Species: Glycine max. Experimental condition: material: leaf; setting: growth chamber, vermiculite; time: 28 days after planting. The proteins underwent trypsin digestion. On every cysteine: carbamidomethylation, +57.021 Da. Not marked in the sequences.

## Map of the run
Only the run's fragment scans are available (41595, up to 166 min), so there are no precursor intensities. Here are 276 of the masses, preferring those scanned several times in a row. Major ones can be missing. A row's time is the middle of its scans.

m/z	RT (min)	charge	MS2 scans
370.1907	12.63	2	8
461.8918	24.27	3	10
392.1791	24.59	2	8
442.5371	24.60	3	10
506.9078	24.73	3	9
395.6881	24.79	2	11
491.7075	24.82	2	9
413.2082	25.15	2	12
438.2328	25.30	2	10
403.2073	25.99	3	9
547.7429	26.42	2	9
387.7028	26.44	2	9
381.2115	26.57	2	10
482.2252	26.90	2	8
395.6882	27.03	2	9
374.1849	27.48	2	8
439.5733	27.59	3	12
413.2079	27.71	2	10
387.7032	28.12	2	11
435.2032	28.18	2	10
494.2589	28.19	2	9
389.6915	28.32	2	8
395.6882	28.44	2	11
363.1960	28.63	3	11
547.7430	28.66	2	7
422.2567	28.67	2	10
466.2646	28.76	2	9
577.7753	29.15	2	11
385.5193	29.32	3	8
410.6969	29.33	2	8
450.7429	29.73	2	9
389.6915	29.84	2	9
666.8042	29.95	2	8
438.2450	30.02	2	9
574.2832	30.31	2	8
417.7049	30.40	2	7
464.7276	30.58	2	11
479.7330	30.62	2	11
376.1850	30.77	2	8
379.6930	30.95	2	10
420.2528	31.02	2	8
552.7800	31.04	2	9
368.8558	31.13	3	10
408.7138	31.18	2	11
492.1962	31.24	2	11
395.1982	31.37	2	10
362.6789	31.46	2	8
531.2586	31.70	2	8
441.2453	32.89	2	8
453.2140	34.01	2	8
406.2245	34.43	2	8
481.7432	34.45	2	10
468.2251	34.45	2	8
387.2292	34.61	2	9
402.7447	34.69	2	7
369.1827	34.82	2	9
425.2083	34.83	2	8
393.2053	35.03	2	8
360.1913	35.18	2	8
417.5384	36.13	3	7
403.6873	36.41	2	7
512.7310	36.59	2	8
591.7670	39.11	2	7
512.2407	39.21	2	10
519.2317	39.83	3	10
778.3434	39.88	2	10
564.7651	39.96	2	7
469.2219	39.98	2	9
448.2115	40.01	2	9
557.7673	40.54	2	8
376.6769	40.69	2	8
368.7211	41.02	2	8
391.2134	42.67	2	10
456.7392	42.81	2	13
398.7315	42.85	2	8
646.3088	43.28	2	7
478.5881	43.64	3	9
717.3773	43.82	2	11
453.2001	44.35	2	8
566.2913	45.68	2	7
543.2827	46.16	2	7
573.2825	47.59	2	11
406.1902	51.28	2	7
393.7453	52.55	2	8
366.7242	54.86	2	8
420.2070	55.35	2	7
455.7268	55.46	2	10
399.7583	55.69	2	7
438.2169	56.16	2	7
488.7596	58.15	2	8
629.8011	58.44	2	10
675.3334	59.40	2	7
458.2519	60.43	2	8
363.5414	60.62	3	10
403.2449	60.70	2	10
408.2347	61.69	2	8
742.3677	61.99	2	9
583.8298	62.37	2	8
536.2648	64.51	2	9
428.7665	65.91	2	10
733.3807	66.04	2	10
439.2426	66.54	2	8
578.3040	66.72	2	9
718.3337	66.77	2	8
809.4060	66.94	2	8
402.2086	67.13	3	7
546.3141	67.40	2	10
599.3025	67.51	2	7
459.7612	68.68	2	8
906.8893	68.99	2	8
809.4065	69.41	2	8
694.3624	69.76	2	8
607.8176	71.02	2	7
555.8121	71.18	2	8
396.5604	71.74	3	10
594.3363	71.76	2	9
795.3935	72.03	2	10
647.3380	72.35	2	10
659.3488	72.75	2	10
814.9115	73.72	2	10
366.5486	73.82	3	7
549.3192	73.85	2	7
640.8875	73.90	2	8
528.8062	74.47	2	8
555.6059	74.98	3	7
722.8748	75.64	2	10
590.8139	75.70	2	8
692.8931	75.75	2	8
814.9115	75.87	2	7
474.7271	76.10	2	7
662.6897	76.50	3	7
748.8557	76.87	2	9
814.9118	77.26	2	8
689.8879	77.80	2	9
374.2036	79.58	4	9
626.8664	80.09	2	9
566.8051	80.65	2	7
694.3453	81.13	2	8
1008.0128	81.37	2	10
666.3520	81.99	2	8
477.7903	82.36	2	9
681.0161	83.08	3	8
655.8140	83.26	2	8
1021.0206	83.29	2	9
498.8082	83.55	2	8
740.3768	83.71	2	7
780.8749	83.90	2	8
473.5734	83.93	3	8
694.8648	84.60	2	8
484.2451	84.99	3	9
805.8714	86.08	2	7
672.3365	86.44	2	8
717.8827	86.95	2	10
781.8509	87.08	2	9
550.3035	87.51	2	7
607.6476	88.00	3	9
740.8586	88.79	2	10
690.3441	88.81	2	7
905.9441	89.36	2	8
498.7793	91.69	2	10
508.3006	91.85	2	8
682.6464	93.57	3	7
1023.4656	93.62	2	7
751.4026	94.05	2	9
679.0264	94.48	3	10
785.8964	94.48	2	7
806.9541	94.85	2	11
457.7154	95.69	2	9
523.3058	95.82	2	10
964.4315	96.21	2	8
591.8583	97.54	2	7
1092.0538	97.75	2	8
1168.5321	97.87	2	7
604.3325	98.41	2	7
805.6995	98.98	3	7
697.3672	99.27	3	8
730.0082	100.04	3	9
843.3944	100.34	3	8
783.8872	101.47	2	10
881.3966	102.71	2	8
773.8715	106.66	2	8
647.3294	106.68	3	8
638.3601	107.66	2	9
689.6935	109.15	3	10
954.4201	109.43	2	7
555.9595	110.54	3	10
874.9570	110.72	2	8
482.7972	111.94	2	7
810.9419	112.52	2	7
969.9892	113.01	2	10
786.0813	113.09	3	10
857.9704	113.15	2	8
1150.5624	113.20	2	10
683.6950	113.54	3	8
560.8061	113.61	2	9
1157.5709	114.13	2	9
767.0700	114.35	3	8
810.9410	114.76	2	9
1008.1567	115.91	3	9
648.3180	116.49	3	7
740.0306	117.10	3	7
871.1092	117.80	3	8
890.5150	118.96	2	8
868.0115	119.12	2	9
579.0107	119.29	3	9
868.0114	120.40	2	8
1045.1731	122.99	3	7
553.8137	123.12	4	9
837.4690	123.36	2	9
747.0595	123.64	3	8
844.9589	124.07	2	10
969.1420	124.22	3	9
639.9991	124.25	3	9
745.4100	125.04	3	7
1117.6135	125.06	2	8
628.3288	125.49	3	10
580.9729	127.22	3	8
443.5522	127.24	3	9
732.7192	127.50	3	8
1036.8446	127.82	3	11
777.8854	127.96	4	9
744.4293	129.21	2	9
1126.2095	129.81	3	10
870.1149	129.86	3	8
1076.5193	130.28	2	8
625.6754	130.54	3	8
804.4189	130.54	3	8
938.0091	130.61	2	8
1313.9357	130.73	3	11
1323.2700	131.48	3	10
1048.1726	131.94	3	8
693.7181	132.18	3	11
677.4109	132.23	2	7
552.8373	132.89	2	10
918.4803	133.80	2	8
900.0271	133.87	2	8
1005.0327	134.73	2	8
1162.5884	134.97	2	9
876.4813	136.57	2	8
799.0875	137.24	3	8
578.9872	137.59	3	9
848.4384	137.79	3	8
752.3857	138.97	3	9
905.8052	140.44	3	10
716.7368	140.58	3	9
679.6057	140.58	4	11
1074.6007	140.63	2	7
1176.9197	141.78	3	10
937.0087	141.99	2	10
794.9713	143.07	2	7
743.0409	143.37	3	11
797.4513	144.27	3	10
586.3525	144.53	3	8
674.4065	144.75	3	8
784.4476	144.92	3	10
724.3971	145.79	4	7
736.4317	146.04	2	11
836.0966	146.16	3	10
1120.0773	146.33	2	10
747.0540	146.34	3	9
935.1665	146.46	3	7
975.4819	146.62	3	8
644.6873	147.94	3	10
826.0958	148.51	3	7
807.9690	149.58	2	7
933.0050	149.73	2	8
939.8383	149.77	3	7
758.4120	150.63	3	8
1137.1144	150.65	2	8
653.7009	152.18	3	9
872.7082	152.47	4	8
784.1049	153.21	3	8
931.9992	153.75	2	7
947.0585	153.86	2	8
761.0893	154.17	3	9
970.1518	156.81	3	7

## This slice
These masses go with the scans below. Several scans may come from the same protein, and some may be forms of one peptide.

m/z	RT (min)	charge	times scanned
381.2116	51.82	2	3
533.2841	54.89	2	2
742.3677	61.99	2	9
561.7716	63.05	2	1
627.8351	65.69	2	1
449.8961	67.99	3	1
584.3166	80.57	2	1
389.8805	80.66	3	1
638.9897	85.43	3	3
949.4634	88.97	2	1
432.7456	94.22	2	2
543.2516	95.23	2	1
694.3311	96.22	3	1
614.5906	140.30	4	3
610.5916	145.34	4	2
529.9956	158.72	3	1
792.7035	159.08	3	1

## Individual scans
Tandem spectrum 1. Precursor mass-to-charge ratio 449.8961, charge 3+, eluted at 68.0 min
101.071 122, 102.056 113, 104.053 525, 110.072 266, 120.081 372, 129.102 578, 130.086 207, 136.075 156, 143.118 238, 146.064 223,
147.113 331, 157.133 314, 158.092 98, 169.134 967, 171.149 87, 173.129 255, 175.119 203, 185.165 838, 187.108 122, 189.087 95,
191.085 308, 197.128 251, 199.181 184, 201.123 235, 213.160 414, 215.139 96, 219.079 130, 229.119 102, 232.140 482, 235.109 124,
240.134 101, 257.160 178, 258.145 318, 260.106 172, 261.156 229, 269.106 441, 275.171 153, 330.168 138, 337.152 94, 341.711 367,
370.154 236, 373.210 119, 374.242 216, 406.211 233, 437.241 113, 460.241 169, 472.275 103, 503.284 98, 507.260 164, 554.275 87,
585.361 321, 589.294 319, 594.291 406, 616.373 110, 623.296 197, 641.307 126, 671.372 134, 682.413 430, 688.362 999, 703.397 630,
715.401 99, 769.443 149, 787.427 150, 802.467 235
Rank 1: MHTLASISTMQK
Match probability: 99%
From: a variant or close relative of Large ribosomal subunit protein uL18c (LOC100778569, I1MHM0)
Peaks accounted for: 101.07: imm Q; 104.05: imm M; 110.07: imm H; 129.10: y1-H2O; 130.09: y1-NH3; 147.11: y1; 257.16: y2-H2O; 258.15: y2-NH3; 269.11: b2; 275.17: y2; 370.15: b3; 373.21: internal TLAS; 406.21: y3; 507.26: y4; 554.28: b5; 594.29: y5; 623.30: b6-H2O; 641.31: b6

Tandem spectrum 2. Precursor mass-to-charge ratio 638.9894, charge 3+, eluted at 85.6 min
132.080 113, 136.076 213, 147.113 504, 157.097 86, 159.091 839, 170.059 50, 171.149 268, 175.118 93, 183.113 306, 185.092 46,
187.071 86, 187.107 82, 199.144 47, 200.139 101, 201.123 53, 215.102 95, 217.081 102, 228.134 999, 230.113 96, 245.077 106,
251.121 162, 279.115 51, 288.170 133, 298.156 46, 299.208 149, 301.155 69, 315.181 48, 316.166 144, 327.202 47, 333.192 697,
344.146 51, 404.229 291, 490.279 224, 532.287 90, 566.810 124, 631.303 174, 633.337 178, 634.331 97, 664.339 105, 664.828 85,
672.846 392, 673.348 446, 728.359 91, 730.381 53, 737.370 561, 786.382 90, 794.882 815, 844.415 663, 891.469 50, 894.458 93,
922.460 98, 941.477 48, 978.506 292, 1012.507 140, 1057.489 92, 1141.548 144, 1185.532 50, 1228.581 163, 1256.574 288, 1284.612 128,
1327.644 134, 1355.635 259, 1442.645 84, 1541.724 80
Rank 1: AGVVDEPDRETLTQAWK
Match probability: 99%
From: Glutaredoxin domain-containing protein (LOC100790493, I1J7D2)
Peaks accounted for: 147.11: y1; 157.10: internal GV; 159.09: imm W; 171.15: internal VV-CO; 187.11: internal VD-CO; 199.14: internal VV; 200.14: a3; 215.10: internal VD; 217.08: internal DE-CO; 228.13: b3; 230.11: internal TQ; 245.08: internal DE; 299.21: a4; 315.18: y2-H2O; 316.17: y2-NH3; 327.20: b4; 333.19: y2; 344.15: internal VDE; 404.23: y3; 532.29: y4; 566.81: y9++; 633.34: y5; 664.34: y11-NH3++; 672.85: y11++; 673.35: y11++ M+1; 728.36: y12-H2O++; 737.37: y12++; 794.88: y13++; 844.42: y14++; 922.46: y16++

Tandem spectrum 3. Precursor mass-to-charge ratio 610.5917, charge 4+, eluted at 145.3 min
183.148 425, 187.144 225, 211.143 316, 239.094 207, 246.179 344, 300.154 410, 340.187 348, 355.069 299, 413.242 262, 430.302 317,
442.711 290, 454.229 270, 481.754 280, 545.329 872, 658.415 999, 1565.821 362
Rank 1: LTPGHHMQLTVPLENLIDALVK
Match probability: 60%
From: a variant or close relative of Glutaredoxin domain-containing protein (LOC100790493, I1J7D2), if the peptide is right
Peaks accounted for: 183.15: internal PL-CO; 187.14: a2; 211.14: internal PL; 246.18: y2; 300.15: internal IDA; 340.19: internal PLE; 413.24: internal LIDA; 430.30: y4; 442.71: b8-H2O++; 454.23: internal PLEN; 545.33: y5; 658.42: y6

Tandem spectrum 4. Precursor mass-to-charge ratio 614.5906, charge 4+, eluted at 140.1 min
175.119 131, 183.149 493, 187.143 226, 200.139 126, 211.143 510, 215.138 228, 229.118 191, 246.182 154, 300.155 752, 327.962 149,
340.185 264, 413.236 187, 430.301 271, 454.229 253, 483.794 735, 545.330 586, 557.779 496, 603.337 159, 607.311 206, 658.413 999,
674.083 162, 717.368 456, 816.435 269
Rank 1: LTPGHHM[Oxidation]QLTVPLENLIDALVK
Match probability: 60%
From: a variant or close relative of Glutaredoxin domain-containing protein (LOC100790493, I1J7D2), if the peptide is right
Peaks accounted for: 187.14: a2; 215.14: b2; 246.18: y2; 300.16: internal IDA; 340.19: internal PLE; 430.30: y4; 454.23: internal PLEN; 545.33: y5; 557.78: b10-H2O++; 607.31: b11-H2O++; 658.41: y6

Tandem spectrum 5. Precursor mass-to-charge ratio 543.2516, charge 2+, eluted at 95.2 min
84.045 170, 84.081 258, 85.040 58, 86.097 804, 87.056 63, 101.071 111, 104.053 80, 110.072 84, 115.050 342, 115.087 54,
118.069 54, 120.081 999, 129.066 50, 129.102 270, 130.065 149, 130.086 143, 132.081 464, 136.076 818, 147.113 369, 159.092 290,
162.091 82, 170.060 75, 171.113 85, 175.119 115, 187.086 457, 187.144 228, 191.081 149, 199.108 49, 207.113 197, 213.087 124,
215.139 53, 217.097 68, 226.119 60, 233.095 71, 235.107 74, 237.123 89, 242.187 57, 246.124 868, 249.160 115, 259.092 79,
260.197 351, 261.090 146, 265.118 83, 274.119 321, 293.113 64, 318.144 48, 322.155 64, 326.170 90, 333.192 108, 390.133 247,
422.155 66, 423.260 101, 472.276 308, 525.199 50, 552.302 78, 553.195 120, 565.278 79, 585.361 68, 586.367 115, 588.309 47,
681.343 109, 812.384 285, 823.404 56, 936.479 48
Rank 1: SWMEEYIK
Match probability: 99%
From: Glutaredoxin domain-containing protein (LOC100790493, I1J7D2)
Peaks accounted for: 84.05: imm E-H2O; 84.08: imm K-NH3; 86.10: imm L/I; 104.05: imm M; 129.10: y1-H2O; 130.09: y1-NH3; 136.08: imm Y; 147.11: y1; 159.09: imm W; 242.19: y2-H2O; 246.12: a2; 260.20: y2; 274.12: b2; 390.13: internal MEE; 422.16: internal EEY; 423.26: y3; 552.30: y4; 553.20: internal MEEY; 681.34: y5; 812.38: y6

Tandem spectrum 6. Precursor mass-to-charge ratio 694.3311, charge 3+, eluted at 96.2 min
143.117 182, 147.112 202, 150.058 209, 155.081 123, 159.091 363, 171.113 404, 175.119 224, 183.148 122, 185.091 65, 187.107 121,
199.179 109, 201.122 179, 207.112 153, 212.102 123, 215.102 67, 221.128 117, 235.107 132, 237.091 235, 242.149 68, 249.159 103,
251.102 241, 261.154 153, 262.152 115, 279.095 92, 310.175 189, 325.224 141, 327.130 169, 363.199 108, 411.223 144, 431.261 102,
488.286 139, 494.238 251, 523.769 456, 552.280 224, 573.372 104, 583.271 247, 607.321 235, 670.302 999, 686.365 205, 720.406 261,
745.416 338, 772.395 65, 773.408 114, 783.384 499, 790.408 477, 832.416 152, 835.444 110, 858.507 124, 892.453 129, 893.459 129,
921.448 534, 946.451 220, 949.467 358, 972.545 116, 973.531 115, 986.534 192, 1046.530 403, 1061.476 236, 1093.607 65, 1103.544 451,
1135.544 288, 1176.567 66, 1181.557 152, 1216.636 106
Rank 1: KPVYSGTGMVDYLSGDTYK
Match probability: 90%
From: VHS domain-containing protein (LOC100792343, K7KM48)
Peaks accounted for: 147.11: y1; 310.18: y2; 325.22: b3; 411.22: y3; 488.29: b4; 583.27: y5; 670.30: y6; 772.40: b8-H2O; 783.38: y7; 790.41: b8; 893.46: a9; 921.45: b9; 946.45: y8; 1061.48: y9; 1135.54: b11

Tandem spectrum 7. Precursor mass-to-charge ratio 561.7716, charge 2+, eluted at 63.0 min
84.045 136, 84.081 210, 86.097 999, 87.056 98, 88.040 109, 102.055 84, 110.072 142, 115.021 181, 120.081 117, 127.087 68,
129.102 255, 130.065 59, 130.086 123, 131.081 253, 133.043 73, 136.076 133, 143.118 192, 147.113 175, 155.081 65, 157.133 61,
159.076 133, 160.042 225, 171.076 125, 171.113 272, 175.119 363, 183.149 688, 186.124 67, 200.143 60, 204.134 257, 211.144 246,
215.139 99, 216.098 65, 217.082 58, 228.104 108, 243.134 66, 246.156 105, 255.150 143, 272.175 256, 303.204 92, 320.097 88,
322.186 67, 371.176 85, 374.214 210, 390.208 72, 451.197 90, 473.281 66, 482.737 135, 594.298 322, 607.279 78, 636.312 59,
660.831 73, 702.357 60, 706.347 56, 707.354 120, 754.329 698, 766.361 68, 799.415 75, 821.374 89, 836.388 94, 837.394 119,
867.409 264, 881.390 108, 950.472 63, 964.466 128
Rank 1: SAPLCGFSQR
Match probability: 99%
From: Glutaredoxin domain-containing protein (LOC100790493, I1J7D2)
Peaks accounted for: 84.05: imm Q-NH3; 86.10: imm L/I; 120.08: imm F; 131.08: a2; 133.04: imm C(cam); 159.08: b2; 175.12: y1; 371.18: internal PLC; 390.21: y3; 482.74: y8++; 594.30: y5; 754.33: y6; 867.41: y7; 964.47: y8

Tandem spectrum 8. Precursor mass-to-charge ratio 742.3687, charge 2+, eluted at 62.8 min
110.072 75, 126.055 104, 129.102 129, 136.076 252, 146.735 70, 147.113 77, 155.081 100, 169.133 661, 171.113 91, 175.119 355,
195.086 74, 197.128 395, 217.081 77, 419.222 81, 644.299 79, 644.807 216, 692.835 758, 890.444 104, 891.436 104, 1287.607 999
Rank 1: VPPGNESGNATWVR
Match probability: 90%
From: Glutaredoxin domain-containing protein (LOC100790493, I1J7D2)
Peaks accounted for: 155.08: internal PG; 169.13: a2; 175.12: y1; 197.13: b2; 217.08: internal ES; 644.30: y12++; 692.84: y13++; 890.44: y8; 1287.61: y12

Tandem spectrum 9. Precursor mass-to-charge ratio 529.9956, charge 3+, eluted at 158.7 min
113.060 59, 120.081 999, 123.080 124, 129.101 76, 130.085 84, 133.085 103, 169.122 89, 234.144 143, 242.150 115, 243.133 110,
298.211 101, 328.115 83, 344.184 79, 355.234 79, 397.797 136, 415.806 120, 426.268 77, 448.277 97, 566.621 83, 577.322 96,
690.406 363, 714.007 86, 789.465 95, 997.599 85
Rank 1: IQLLALFVLETLSK
Match probability: 99%
From: VHS domain-containing protein (LOC100792343, K7KM48)
Peaks accounted for: 120.08: imm F; 129.10: y1-H2O; 130.09: y1-NH3; 234.14: y2; 242.15: b2; 243.13: internal LE; 298.21: internal LLA; 344.18: internal LET; 355.23: b3; 426.27: internal QLLA; 448.28: y4; 577.32: y5; 690.41: y6; 789.47: y7

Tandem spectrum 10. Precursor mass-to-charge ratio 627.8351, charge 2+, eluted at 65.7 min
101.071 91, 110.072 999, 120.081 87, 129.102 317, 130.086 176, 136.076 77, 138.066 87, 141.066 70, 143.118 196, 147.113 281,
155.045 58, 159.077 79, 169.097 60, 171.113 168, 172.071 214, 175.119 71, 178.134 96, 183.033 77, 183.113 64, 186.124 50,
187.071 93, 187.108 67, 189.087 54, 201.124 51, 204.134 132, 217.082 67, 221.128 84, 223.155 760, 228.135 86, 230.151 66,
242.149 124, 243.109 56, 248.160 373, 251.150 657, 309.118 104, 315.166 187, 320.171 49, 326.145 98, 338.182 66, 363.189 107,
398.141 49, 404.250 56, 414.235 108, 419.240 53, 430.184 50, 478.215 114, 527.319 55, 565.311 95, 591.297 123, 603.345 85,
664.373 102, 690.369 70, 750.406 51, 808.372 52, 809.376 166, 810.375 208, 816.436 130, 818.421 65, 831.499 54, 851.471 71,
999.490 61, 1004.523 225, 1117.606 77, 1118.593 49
Rank 1: HLSVQVIDDTK
Match probability: 99%
From: a variant or close relative of Large ribosomal subunit protein uL18c (LOC100778569, I1MHM0)
Peaks accounted for: 101.07: imm Q; 110.07: imm H; 129.10: y1-H2O; 130.09: y1-NH3; 147.11: y1; 169.10: internal SV-H2O; 183.11: internal LS-H2O; 187.11: internal SV; 189.09: internal DT-CO; 201.12: internal LS; 217.08: internal DT; 223.16: a2; 228.14: internal VQ; 230.15: y2-H2O; 248.16: y2; 251.15: b2; 315.17: internal SVQ; 320.17: b3-H2O; 338.18: b3; 363.19: y3; 414.24: internal SVQV; 419.24: b4-H2O; 478.22: y4; 565.31: b5; 591.30: y5; 664.37: b6; 690.37: y6; 818.42: y7; 1004.52: y9; 1117.61: y10

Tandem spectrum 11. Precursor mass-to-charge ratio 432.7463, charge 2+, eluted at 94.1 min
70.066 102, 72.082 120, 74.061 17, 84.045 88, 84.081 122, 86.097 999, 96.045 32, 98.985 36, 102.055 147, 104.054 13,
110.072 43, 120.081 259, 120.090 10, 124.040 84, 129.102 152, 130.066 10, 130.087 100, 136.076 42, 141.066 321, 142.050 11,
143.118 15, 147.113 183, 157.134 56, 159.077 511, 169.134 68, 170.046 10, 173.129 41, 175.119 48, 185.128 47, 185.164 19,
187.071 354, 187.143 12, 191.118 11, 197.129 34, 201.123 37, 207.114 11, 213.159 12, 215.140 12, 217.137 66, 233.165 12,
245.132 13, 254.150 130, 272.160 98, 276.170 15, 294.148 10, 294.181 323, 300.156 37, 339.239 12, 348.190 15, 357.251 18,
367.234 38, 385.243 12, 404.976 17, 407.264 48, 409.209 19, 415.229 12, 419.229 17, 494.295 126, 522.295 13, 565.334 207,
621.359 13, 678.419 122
Rank 1: GELASLFK
Match probability: 99%
From: Glutaredoxin domain-containing protein (LOC100790493, I1J7D2)
Peaks accounted for: 84.05: imm E-H2O; 84.08: imm K-NH3; 86.10: imm L/I; 102.06: imm E; 120.08: imm F; 129.10: y1-H2O; 130.09: y1-NH3; 147.11: y1; 157.13: internal LA-CO; 159.08: a2; 173.13: internal SL-CO; 185.13: internal LA; 187.07: b2; 201.12: internal SL; 272.16: a3; 276.17: y2-H2O; 294.18: y2; 300.16: b3; 348.19: internal SLF; 385.24: internal LASL; 407.26: y3; 419.23: internal ASLF; 494.30: y4; 565.33: y5; 678.42: y6

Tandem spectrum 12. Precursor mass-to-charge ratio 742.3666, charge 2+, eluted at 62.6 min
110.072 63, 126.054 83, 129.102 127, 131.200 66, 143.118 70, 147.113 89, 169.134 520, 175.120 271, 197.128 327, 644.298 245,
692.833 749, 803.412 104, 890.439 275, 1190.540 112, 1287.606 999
The same precursor as scan 8 and at about the same time. The peaks in common include scan 8's b2, y1, y8, y12, y12++ and y13++.
Rank 1: VPPGNESGNATWVR
Match probability: 90%
From: Glutaredoxin domain-containing protein (LOC100790493, I1J7D2)
Peaks accounted for: 169.13: a2; 175.12: y1; 197.13: b2; 644.30: y12++; 692.83: y13++; 803.41: y7; 890.44: y8; 1190.54: y11; 1287.61: y12

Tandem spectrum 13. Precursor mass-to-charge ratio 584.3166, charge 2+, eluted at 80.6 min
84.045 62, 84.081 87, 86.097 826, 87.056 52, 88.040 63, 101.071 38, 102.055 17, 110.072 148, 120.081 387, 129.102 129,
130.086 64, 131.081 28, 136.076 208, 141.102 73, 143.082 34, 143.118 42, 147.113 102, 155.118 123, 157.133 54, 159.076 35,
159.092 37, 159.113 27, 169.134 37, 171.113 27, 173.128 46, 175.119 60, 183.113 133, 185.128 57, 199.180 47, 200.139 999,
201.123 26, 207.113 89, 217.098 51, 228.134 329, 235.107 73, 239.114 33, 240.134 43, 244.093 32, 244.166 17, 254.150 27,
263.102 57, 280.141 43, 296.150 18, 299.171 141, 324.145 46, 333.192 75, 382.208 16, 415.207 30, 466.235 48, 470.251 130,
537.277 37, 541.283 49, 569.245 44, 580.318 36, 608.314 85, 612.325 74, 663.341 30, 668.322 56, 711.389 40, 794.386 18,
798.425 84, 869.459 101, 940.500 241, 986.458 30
Rank 1: NIAASVAAHWK
Match probability: 99%
From: Glutaredoxin domain-containing protein (LOC100790493, I1J7D2)
Peaks accounted for: 84.08: imm K-NH3; 86.10: imm L/I; 87.06: a1; 110.07: imm H; 129.10: y1-H2O; 130.09: y1-NH3; 131.08: internal AS-CO; 143.08: internal AA; 143.12: internal VA-CO; 147.11: y1; 157.13: internal IA-CO; 159.08: internal AS; 159.09: imm W; 171.11: internal VA; 185.13: internal IA; 200.14: a2; 228.13: b2; 280.14: internal AAH; 296.15: internal HW-CO; 299.17: b3; 324.15: internal HW; 333.19: y2; 470.25: y3; 541.28: y4; 612.33: y5; 711.39: y6; 798.43: y7; 869.46: y8; 940.50: y9

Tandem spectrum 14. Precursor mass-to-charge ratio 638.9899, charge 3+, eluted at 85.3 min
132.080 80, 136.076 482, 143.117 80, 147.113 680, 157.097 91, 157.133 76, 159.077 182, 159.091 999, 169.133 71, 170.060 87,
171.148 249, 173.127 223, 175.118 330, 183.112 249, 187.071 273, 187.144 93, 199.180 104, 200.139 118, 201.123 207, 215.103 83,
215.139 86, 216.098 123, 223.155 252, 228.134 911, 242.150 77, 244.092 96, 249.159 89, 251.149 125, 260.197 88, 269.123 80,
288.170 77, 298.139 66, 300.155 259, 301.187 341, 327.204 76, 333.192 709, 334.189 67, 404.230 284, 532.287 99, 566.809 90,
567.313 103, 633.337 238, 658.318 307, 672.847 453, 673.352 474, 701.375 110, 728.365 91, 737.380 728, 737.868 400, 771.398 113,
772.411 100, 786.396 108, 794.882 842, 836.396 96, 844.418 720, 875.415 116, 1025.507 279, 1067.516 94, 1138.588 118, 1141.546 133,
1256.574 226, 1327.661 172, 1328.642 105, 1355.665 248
Same precursor as scan 2 and at about the same time. The peaks in common include scan 2's y2, y3, y4, y5, y9++, y11++, y13++ and y14++.
Rank 1: AGVVDEPDRETLTQAWK
Match probability: 99%
From: Glutaredoxin domain-containing protein (LOC100790493, I1J7D2)
Peaks accounted for: 147.11: y1; 157.10: internal GV; 159.09: imm W; 187.14: internal TL-CO; 200.14: a3; 215.10: internal VD; 215.14: internal TL; 228.13: b3; 327.20: b4; 333.19: y2; 404.23: y3; 532.29: y4; 566.81: y9++; 567.31: y9++ M+1; 633.34: y5; 672.85: y11++; 673.35: y11++ M+1; 728.37: y12-H2O++; 794.88: y13++; 844.42: y14++; 1327.66: y11-NH3

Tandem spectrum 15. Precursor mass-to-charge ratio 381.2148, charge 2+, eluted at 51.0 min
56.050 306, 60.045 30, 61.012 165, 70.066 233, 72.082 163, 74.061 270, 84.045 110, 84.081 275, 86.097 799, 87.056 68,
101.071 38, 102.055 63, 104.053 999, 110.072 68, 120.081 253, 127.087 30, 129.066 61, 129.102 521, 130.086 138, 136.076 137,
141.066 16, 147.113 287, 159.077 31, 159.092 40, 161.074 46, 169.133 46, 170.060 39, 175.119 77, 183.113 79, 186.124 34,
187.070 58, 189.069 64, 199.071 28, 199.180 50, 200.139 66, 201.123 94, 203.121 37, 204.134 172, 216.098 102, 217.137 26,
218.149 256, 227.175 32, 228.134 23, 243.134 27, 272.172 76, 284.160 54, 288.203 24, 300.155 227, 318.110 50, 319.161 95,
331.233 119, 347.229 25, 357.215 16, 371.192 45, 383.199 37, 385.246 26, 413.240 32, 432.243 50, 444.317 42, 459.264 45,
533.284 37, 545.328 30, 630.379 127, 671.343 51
Rank 1: MGEIIAK
Match probability: 99%
From: Large ribosomal subunit protein uL18c (LOC100778569, I1MHM0)
Peaks accounted for: 84.05: imm E-H2O; 84.08: imm K-NH3; 86.10: imm L/I; 102.06: imm E; 104.05: imm M; 129.10: y1-H2O; 130.09: y1-NH3; 147.11: y1; 161.07: a2; 189.07: b2; 200.14: y2-H2O; 201.12: y2-NH3; 218.15: y2; 300.16: internal GEI; 318.11: b3; 331.23: y3; 413.24: internal GEII; 444.32: y4; 630.38: y6

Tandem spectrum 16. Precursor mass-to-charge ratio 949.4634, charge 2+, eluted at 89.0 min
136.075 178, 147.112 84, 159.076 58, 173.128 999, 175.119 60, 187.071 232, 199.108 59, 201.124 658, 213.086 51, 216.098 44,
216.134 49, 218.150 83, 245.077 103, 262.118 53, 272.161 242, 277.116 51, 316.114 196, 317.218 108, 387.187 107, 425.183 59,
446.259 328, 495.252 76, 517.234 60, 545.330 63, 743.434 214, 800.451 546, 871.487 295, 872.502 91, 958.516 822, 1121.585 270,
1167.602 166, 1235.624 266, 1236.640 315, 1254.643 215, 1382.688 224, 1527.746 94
Rank 1: TVADEFNYSAGPTVEVAK
Match probability: 99%
From: Large ribosomal subunit protein uL18c (LOC100778569, I1MHM0)
Peaks accounted for: 136.08: imm Y; 147.11: y1; 159.08: internal SA; 173.13: a2; 187.07: internal AD; 199.11: internal PT; 201.12: b2; 216.10: internal SAG; 218.15: y2; 245.08: internal DE; 262.12: internal FN; 272.16: b3; 277.12: internal EF; 316.11: internal ADE; 317.22: y3; 387.19: b4; 425.18: internal FNY; 446.26: y4; 545.33: y5; 743.43: y7; 800.45: y8; 871.49: y9; 958.52: y10; 1121.59: y11; 1235.62: y12; 1382.69: y13

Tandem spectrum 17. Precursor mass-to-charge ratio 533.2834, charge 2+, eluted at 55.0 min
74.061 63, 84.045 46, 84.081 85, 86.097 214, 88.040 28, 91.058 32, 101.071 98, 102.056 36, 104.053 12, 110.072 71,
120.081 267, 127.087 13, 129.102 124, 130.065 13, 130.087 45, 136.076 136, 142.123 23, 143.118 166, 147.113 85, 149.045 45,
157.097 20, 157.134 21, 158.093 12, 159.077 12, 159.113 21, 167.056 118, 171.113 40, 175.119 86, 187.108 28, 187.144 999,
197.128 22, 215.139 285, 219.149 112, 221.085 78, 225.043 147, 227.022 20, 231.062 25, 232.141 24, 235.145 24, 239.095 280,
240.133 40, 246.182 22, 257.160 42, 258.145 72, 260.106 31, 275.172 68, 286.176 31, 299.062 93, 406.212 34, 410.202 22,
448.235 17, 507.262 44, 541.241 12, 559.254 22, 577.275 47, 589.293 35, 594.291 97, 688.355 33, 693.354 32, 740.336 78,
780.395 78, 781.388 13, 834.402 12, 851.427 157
Rank 1: TLASVSTMQK
Match probability: 99%
From: Large ribosomal subunit protein uL18c (LOC100778569, I1MHM0)
Peaks accounted for: 74.06: a1; 84.05: imm Q-NH3; 84.08: imm K-NH3; 86.10: imm L/I; 101.07: imm Q; 104.05: imm M; 129.10: y1-H2O; 130.09: y1-NH3; 147.11: y1; 159.08: internal AS; 159.11: internal SV-CO; 187.11: internal SV; 187.14: a2; 197.13: b2-H2O; 215.14: b2; 257.16: y2-H2O; 258.15: y2-NH3; 260.11: internal MQ; 275.17: y2; 286.18: b3; 406.21: y3; 507.26: y4; 594.29: y5; 693.35: y6; 780.40: y7; 834.40: y8-NH3; 851.43: y8

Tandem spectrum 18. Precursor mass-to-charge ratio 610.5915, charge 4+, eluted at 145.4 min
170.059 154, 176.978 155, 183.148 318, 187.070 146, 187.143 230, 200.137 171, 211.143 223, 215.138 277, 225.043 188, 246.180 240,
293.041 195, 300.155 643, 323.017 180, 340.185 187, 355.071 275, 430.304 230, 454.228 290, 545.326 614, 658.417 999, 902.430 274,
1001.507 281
Rank 1: LTPGHHMQLTVPLENLIDALVK
Match probability: 90%
From: a variant or close relative of Glutaredoxin domain-containing protein (LOC100790493, I1J7D2)
Peaks accounted for: 183.15: internal PL-CO; 187.07: internal DA; 187.14: a2; 211.14: internal PL; 215.14: b2; 246.18: y2; 300.16: internal IDA; 340.19: internal PLE; 430.30: y4; 454.23: internal PLEN; 545.33: y5; 658.42: y6; 902.43: b8

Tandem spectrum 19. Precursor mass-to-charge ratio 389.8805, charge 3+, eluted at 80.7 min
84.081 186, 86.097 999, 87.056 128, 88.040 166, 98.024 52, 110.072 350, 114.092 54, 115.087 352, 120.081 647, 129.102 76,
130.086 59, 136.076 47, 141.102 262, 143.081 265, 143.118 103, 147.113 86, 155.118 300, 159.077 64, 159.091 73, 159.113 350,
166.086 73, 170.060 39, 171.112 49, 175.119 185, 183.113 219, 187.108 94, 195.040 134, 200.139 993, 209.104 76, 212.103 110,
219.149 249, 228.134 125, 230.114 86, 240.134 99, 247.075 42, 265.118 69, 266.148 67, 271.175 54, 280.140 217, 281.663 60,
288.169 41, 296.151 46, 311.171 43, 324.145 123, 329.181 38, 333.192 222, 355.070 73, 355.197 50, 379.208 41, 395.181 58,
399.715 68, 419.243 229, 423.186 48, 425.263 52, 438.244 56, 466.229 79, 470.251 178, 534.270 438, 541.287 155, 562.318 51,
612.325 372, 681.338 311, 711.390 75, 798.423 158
Same neutral mass as scan 13, in a different charge state and at about the same time. Recurring here: that scan's b2, y1, y2, y3, y4, y5, y6 and y7.
Rank 1: NIAASVAAHWK
Match probability: 99%
From: Glutaredoxin domain-containing protein (LOC100790493, I1J7D2)
Peaks accounted for: 84.08: imm K-NH3; 86.10: imm L/I; 87.06: a1; 110.07: imm H; 129.10: y1-H2O; 130.09: y1-NH3; 147.11: y1; 159.09: imm W; 200.14: a2; 212.10: internal AAS-H2O; 228.13: b2; 230.11: internal AAS; 271.18: a3; 280.14: internal AAH; 329.18: internal AASV; 333.19: y2; 379.21: internal VAAH; 395.18: internal AHW; 399.72: y7++; 470.25: y3; 541.29: y4; 612.33: y5; 711.39: y6; 798.42: y7

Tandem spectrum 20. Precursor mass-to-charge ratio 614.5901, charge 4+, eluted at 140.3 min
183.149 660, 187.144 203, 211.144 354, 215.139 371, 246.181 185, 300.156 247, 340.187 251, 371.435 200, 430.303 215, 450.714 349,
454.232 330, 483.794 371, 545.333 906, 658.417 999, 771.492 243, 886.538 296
Against scan 18, the neutral mass is about 15.99 Da heavier. Recurring here: scan 18's b2, y2, y4, y5 and y6.
Rank 1: LTPGHHM[Oxidation]QLTVPLENLIDALVK
Match probability: 90%
From: a variant or close relative of Glutaredoxin domain-containing protein (LOC100790493, I1J7D2)
Peaks accounted for: 183.15: internal PL-CO; 187.14: a2; 211.14: internal PL; 215.14: b2; 246.18: y2; 300.16: internal IDA; 340.19: internal PLE; 430.30: y4; 450.71: b8-H2O++; 454.23: internal PLEN; 545.33: y5; 658.42: y6; 771.49: y7

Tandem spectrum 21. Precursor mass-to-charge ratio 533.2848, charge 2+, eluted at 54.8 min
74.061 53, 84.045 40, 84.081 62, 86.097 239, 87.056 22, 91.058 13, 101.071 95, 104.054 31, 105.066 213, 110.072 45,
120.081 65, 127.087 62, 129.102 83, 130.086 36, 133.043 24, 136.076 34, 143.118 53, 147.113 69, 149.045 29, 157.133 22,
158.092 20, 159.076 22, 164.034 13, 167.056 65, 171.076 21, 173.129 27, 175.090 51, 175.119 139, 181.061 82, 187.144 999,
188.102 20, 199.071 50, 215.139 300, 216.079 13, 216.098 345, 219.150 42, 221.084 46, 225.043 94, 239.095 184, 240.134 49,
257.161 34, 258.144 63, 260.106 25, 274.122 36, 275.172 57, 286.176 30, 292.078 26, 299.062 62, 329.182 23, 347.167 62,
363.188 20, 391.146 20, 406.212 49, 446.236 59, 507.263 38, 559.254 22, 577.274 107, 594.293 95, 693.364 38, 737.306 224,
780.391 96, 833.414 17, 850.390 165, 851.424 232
Same precursor as scan 17 and at about the same time. Recurring here: scan 17's y1, y2, y3, y4, y5, y6, y7 and y8.
Rank 1: TLASVSTMQK
Match probability: 99%
From: Large ribosomal subunit protein uL18c (LOC100778569, I1MHM0)
Peaks accounted for: 74.06: a1; 84.05: imm Q-NH3; 84.08: imm K-NH3; 86.10: imm L/I; 101.07: imm Q; 104.05: imm M; 129.10: y1-H2O; 130.09: y1-NH3; 147.11: y1; 159.08: internal AS; 187.14: a2; 215.14: b2; 257.16: y2-H2O; 258.14: y2-NH3; 260.11: internal MQ; 275.17: y2; 286.18: b3; 406.21: y3; 507.26: y4; 594.29: y5; 693.36: y6; 780.39: y7; 833.41: y8-H2O; 851.42: y8
Looks chimeric with: SQICMVGDR/2 at m/z 533.24, with 175.12: y1; 216.10: b2; 329.18: b3; 347.17: y3; 446.24: y4; 577.27: y5; 737.31: y6; 850.39: y7

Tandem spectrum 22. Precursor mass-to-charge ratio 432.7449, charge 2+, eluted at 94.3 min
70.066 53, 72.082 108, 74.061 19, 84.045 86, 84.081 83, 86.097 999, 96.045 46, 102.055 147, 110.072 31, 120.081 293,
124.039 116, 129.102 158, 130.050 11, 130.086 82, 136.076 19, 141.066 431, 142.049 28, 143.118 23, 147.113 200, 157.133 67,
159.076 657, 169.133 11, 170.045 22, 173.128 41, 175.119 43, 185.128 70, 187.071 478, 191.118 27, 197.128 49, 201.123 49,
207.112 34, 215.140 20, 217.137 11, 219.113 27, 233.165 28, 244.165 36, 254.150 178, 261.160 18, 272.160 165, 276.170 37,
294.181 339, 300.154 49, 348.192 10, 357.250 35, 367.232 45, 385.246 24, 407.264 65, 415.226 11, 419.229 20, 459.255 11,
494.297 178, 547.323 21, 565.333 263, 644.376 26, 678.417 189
The same precursor as scan 11 and at about the same time. The peaks in common include that scan's b2, b3, y1, y2, y3, y4, y5 and y6.
Rank 1: GELASLFK
Match probability: 99%
From: Glutaredoxin domain-containing protein (LOC100790493, I1J7D2)
Peaks accounted for: 84.05: imm E-H2O; 84.08: imm K-NH3; 86.10: imm L/I; 102.06: imm E; 120.08: imm F; 129.10: y1-H2O; 130.09: y1-NH3; 147.11: y1; 157.13: internal LA-CO; 159.08: a2; 173.13: internal SL-CO; 185.13: internal LA; 187.07: b2; 201.12: internal SL; 233.17: internal LF-CO; 261.16: internal LF; 272.16: a3; 276.17: y2-H2O; 294.18: y2; 300.15: b3; 348.19: internal SLF; 385.25: internal LASL; 407.26: y3; 419.23: internal ASLF; 494.30: y4; 547.32: y5-H2O; 565.33: y5; 678.42: y6

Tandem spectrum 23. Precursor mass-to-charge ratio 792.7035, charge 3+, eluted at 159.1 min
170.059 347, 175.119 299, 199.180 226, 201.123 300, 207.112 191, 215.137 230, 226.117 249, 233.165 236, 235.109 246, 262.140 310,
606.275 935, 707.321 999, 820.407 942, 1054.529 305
Rank 1: ETVQECVSEFISFITGEASDK
Match probability: 35%
Peaks accounted for: 201.12: internal TV; 207.11: internal SF-CO; 215.14: internal IT; 235.11: internal SF; 262.14: y2; 606.28: y6; 707.32: y7; 820.41: y8

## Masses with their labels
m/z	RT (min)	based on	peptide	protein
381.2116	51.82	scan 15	MGEIIAK	Large ribosomal subunit protein uL18c (I1MHM0)
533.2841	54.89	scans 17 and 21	TLASVSTMQK	Large ribosomal subunit protein uL18c (I1MHM0)
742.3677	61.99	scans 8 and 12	VPPGNESGNATWVR	Glutaredoxin domain-containing protein (I1J7D2)
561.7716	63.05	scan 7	SAPLCGFSQR	Glutaredoxin domain-containing protein (I1J7D2)
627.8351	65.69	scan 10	HLSVQVIDDTK	a variant or close relative of Large ribosomal subunit protein uL18c (I1MHM0)
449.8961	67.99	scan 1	MHTLASISTMQK	a variant or close relative of Large ribosomal subunit protein uL18c (I1MHM0)
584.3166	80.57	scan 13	NIAASVAAHWK	Glutaredoxin domain-containing protein (I1J7D2)
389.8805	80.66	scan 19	NIAASVAAHWK	Glutaredoxin domain-containing protein (I1J7D2)
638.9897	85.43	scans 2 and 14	AGVVDEPDRETLTQAWK	Glutaredoxin domain-containing protein (I1J7D2)
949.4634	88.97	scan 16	TVADEFNYSAGPTVEVAK	Large ribosomal subunit protein uL18c (I1MHM0)
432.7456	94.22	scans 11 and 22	GELASLFK	Glutaredoxin domain-containing protein (I1J7D2)
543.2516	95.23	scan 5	SWMEEYIK	Glutaredoxin domain-containing protein (I1J7D2)
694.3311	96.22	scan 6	KPVYSGTGMVDYLSGDTYK	VHS domain-containing protein (K7KM48)
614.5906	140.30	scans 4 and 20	LTPGHHM[Oxidation]QLTVPLENLIDALVK	a variant or close relative of Glutaredoxin domain-containing protein (I1J7D2)
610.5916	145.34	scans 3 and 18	LTPGHHMQLTVPLENLIDALVK	a variant or close relative of Glutaredoxin domain-containing protein (I1J7D2)
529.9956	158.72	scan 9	IQLLALFVLETLSK	VHS domain-containing protein (K7KM48)
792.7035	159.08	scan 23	ETVQECVSEFISFITGEASDK (only a guess)	-

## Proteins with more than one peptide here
- Scans 1, 10, 15, 16, 17 and 21: 5 peptides of Large ribosomal subunit protein uL18c (LOC100778569, I1MHM0) or of its close relatives.
- Scans 2, 5, 7, 8, 11, 12, 13, 14, 18, 19, 20 and 22: 7 peptides of Glutaredoxin domain-containing protein (LOC100790493, I1J7D2) or of its close relatives. Scans 3 and 4 may belong here too.
- Scans 6 and 9: 2 peptides of VHS domain-containing protein (LOC100792343, K7KM48). These scans cover residues 57-70 and 337-355 of its 514 residues.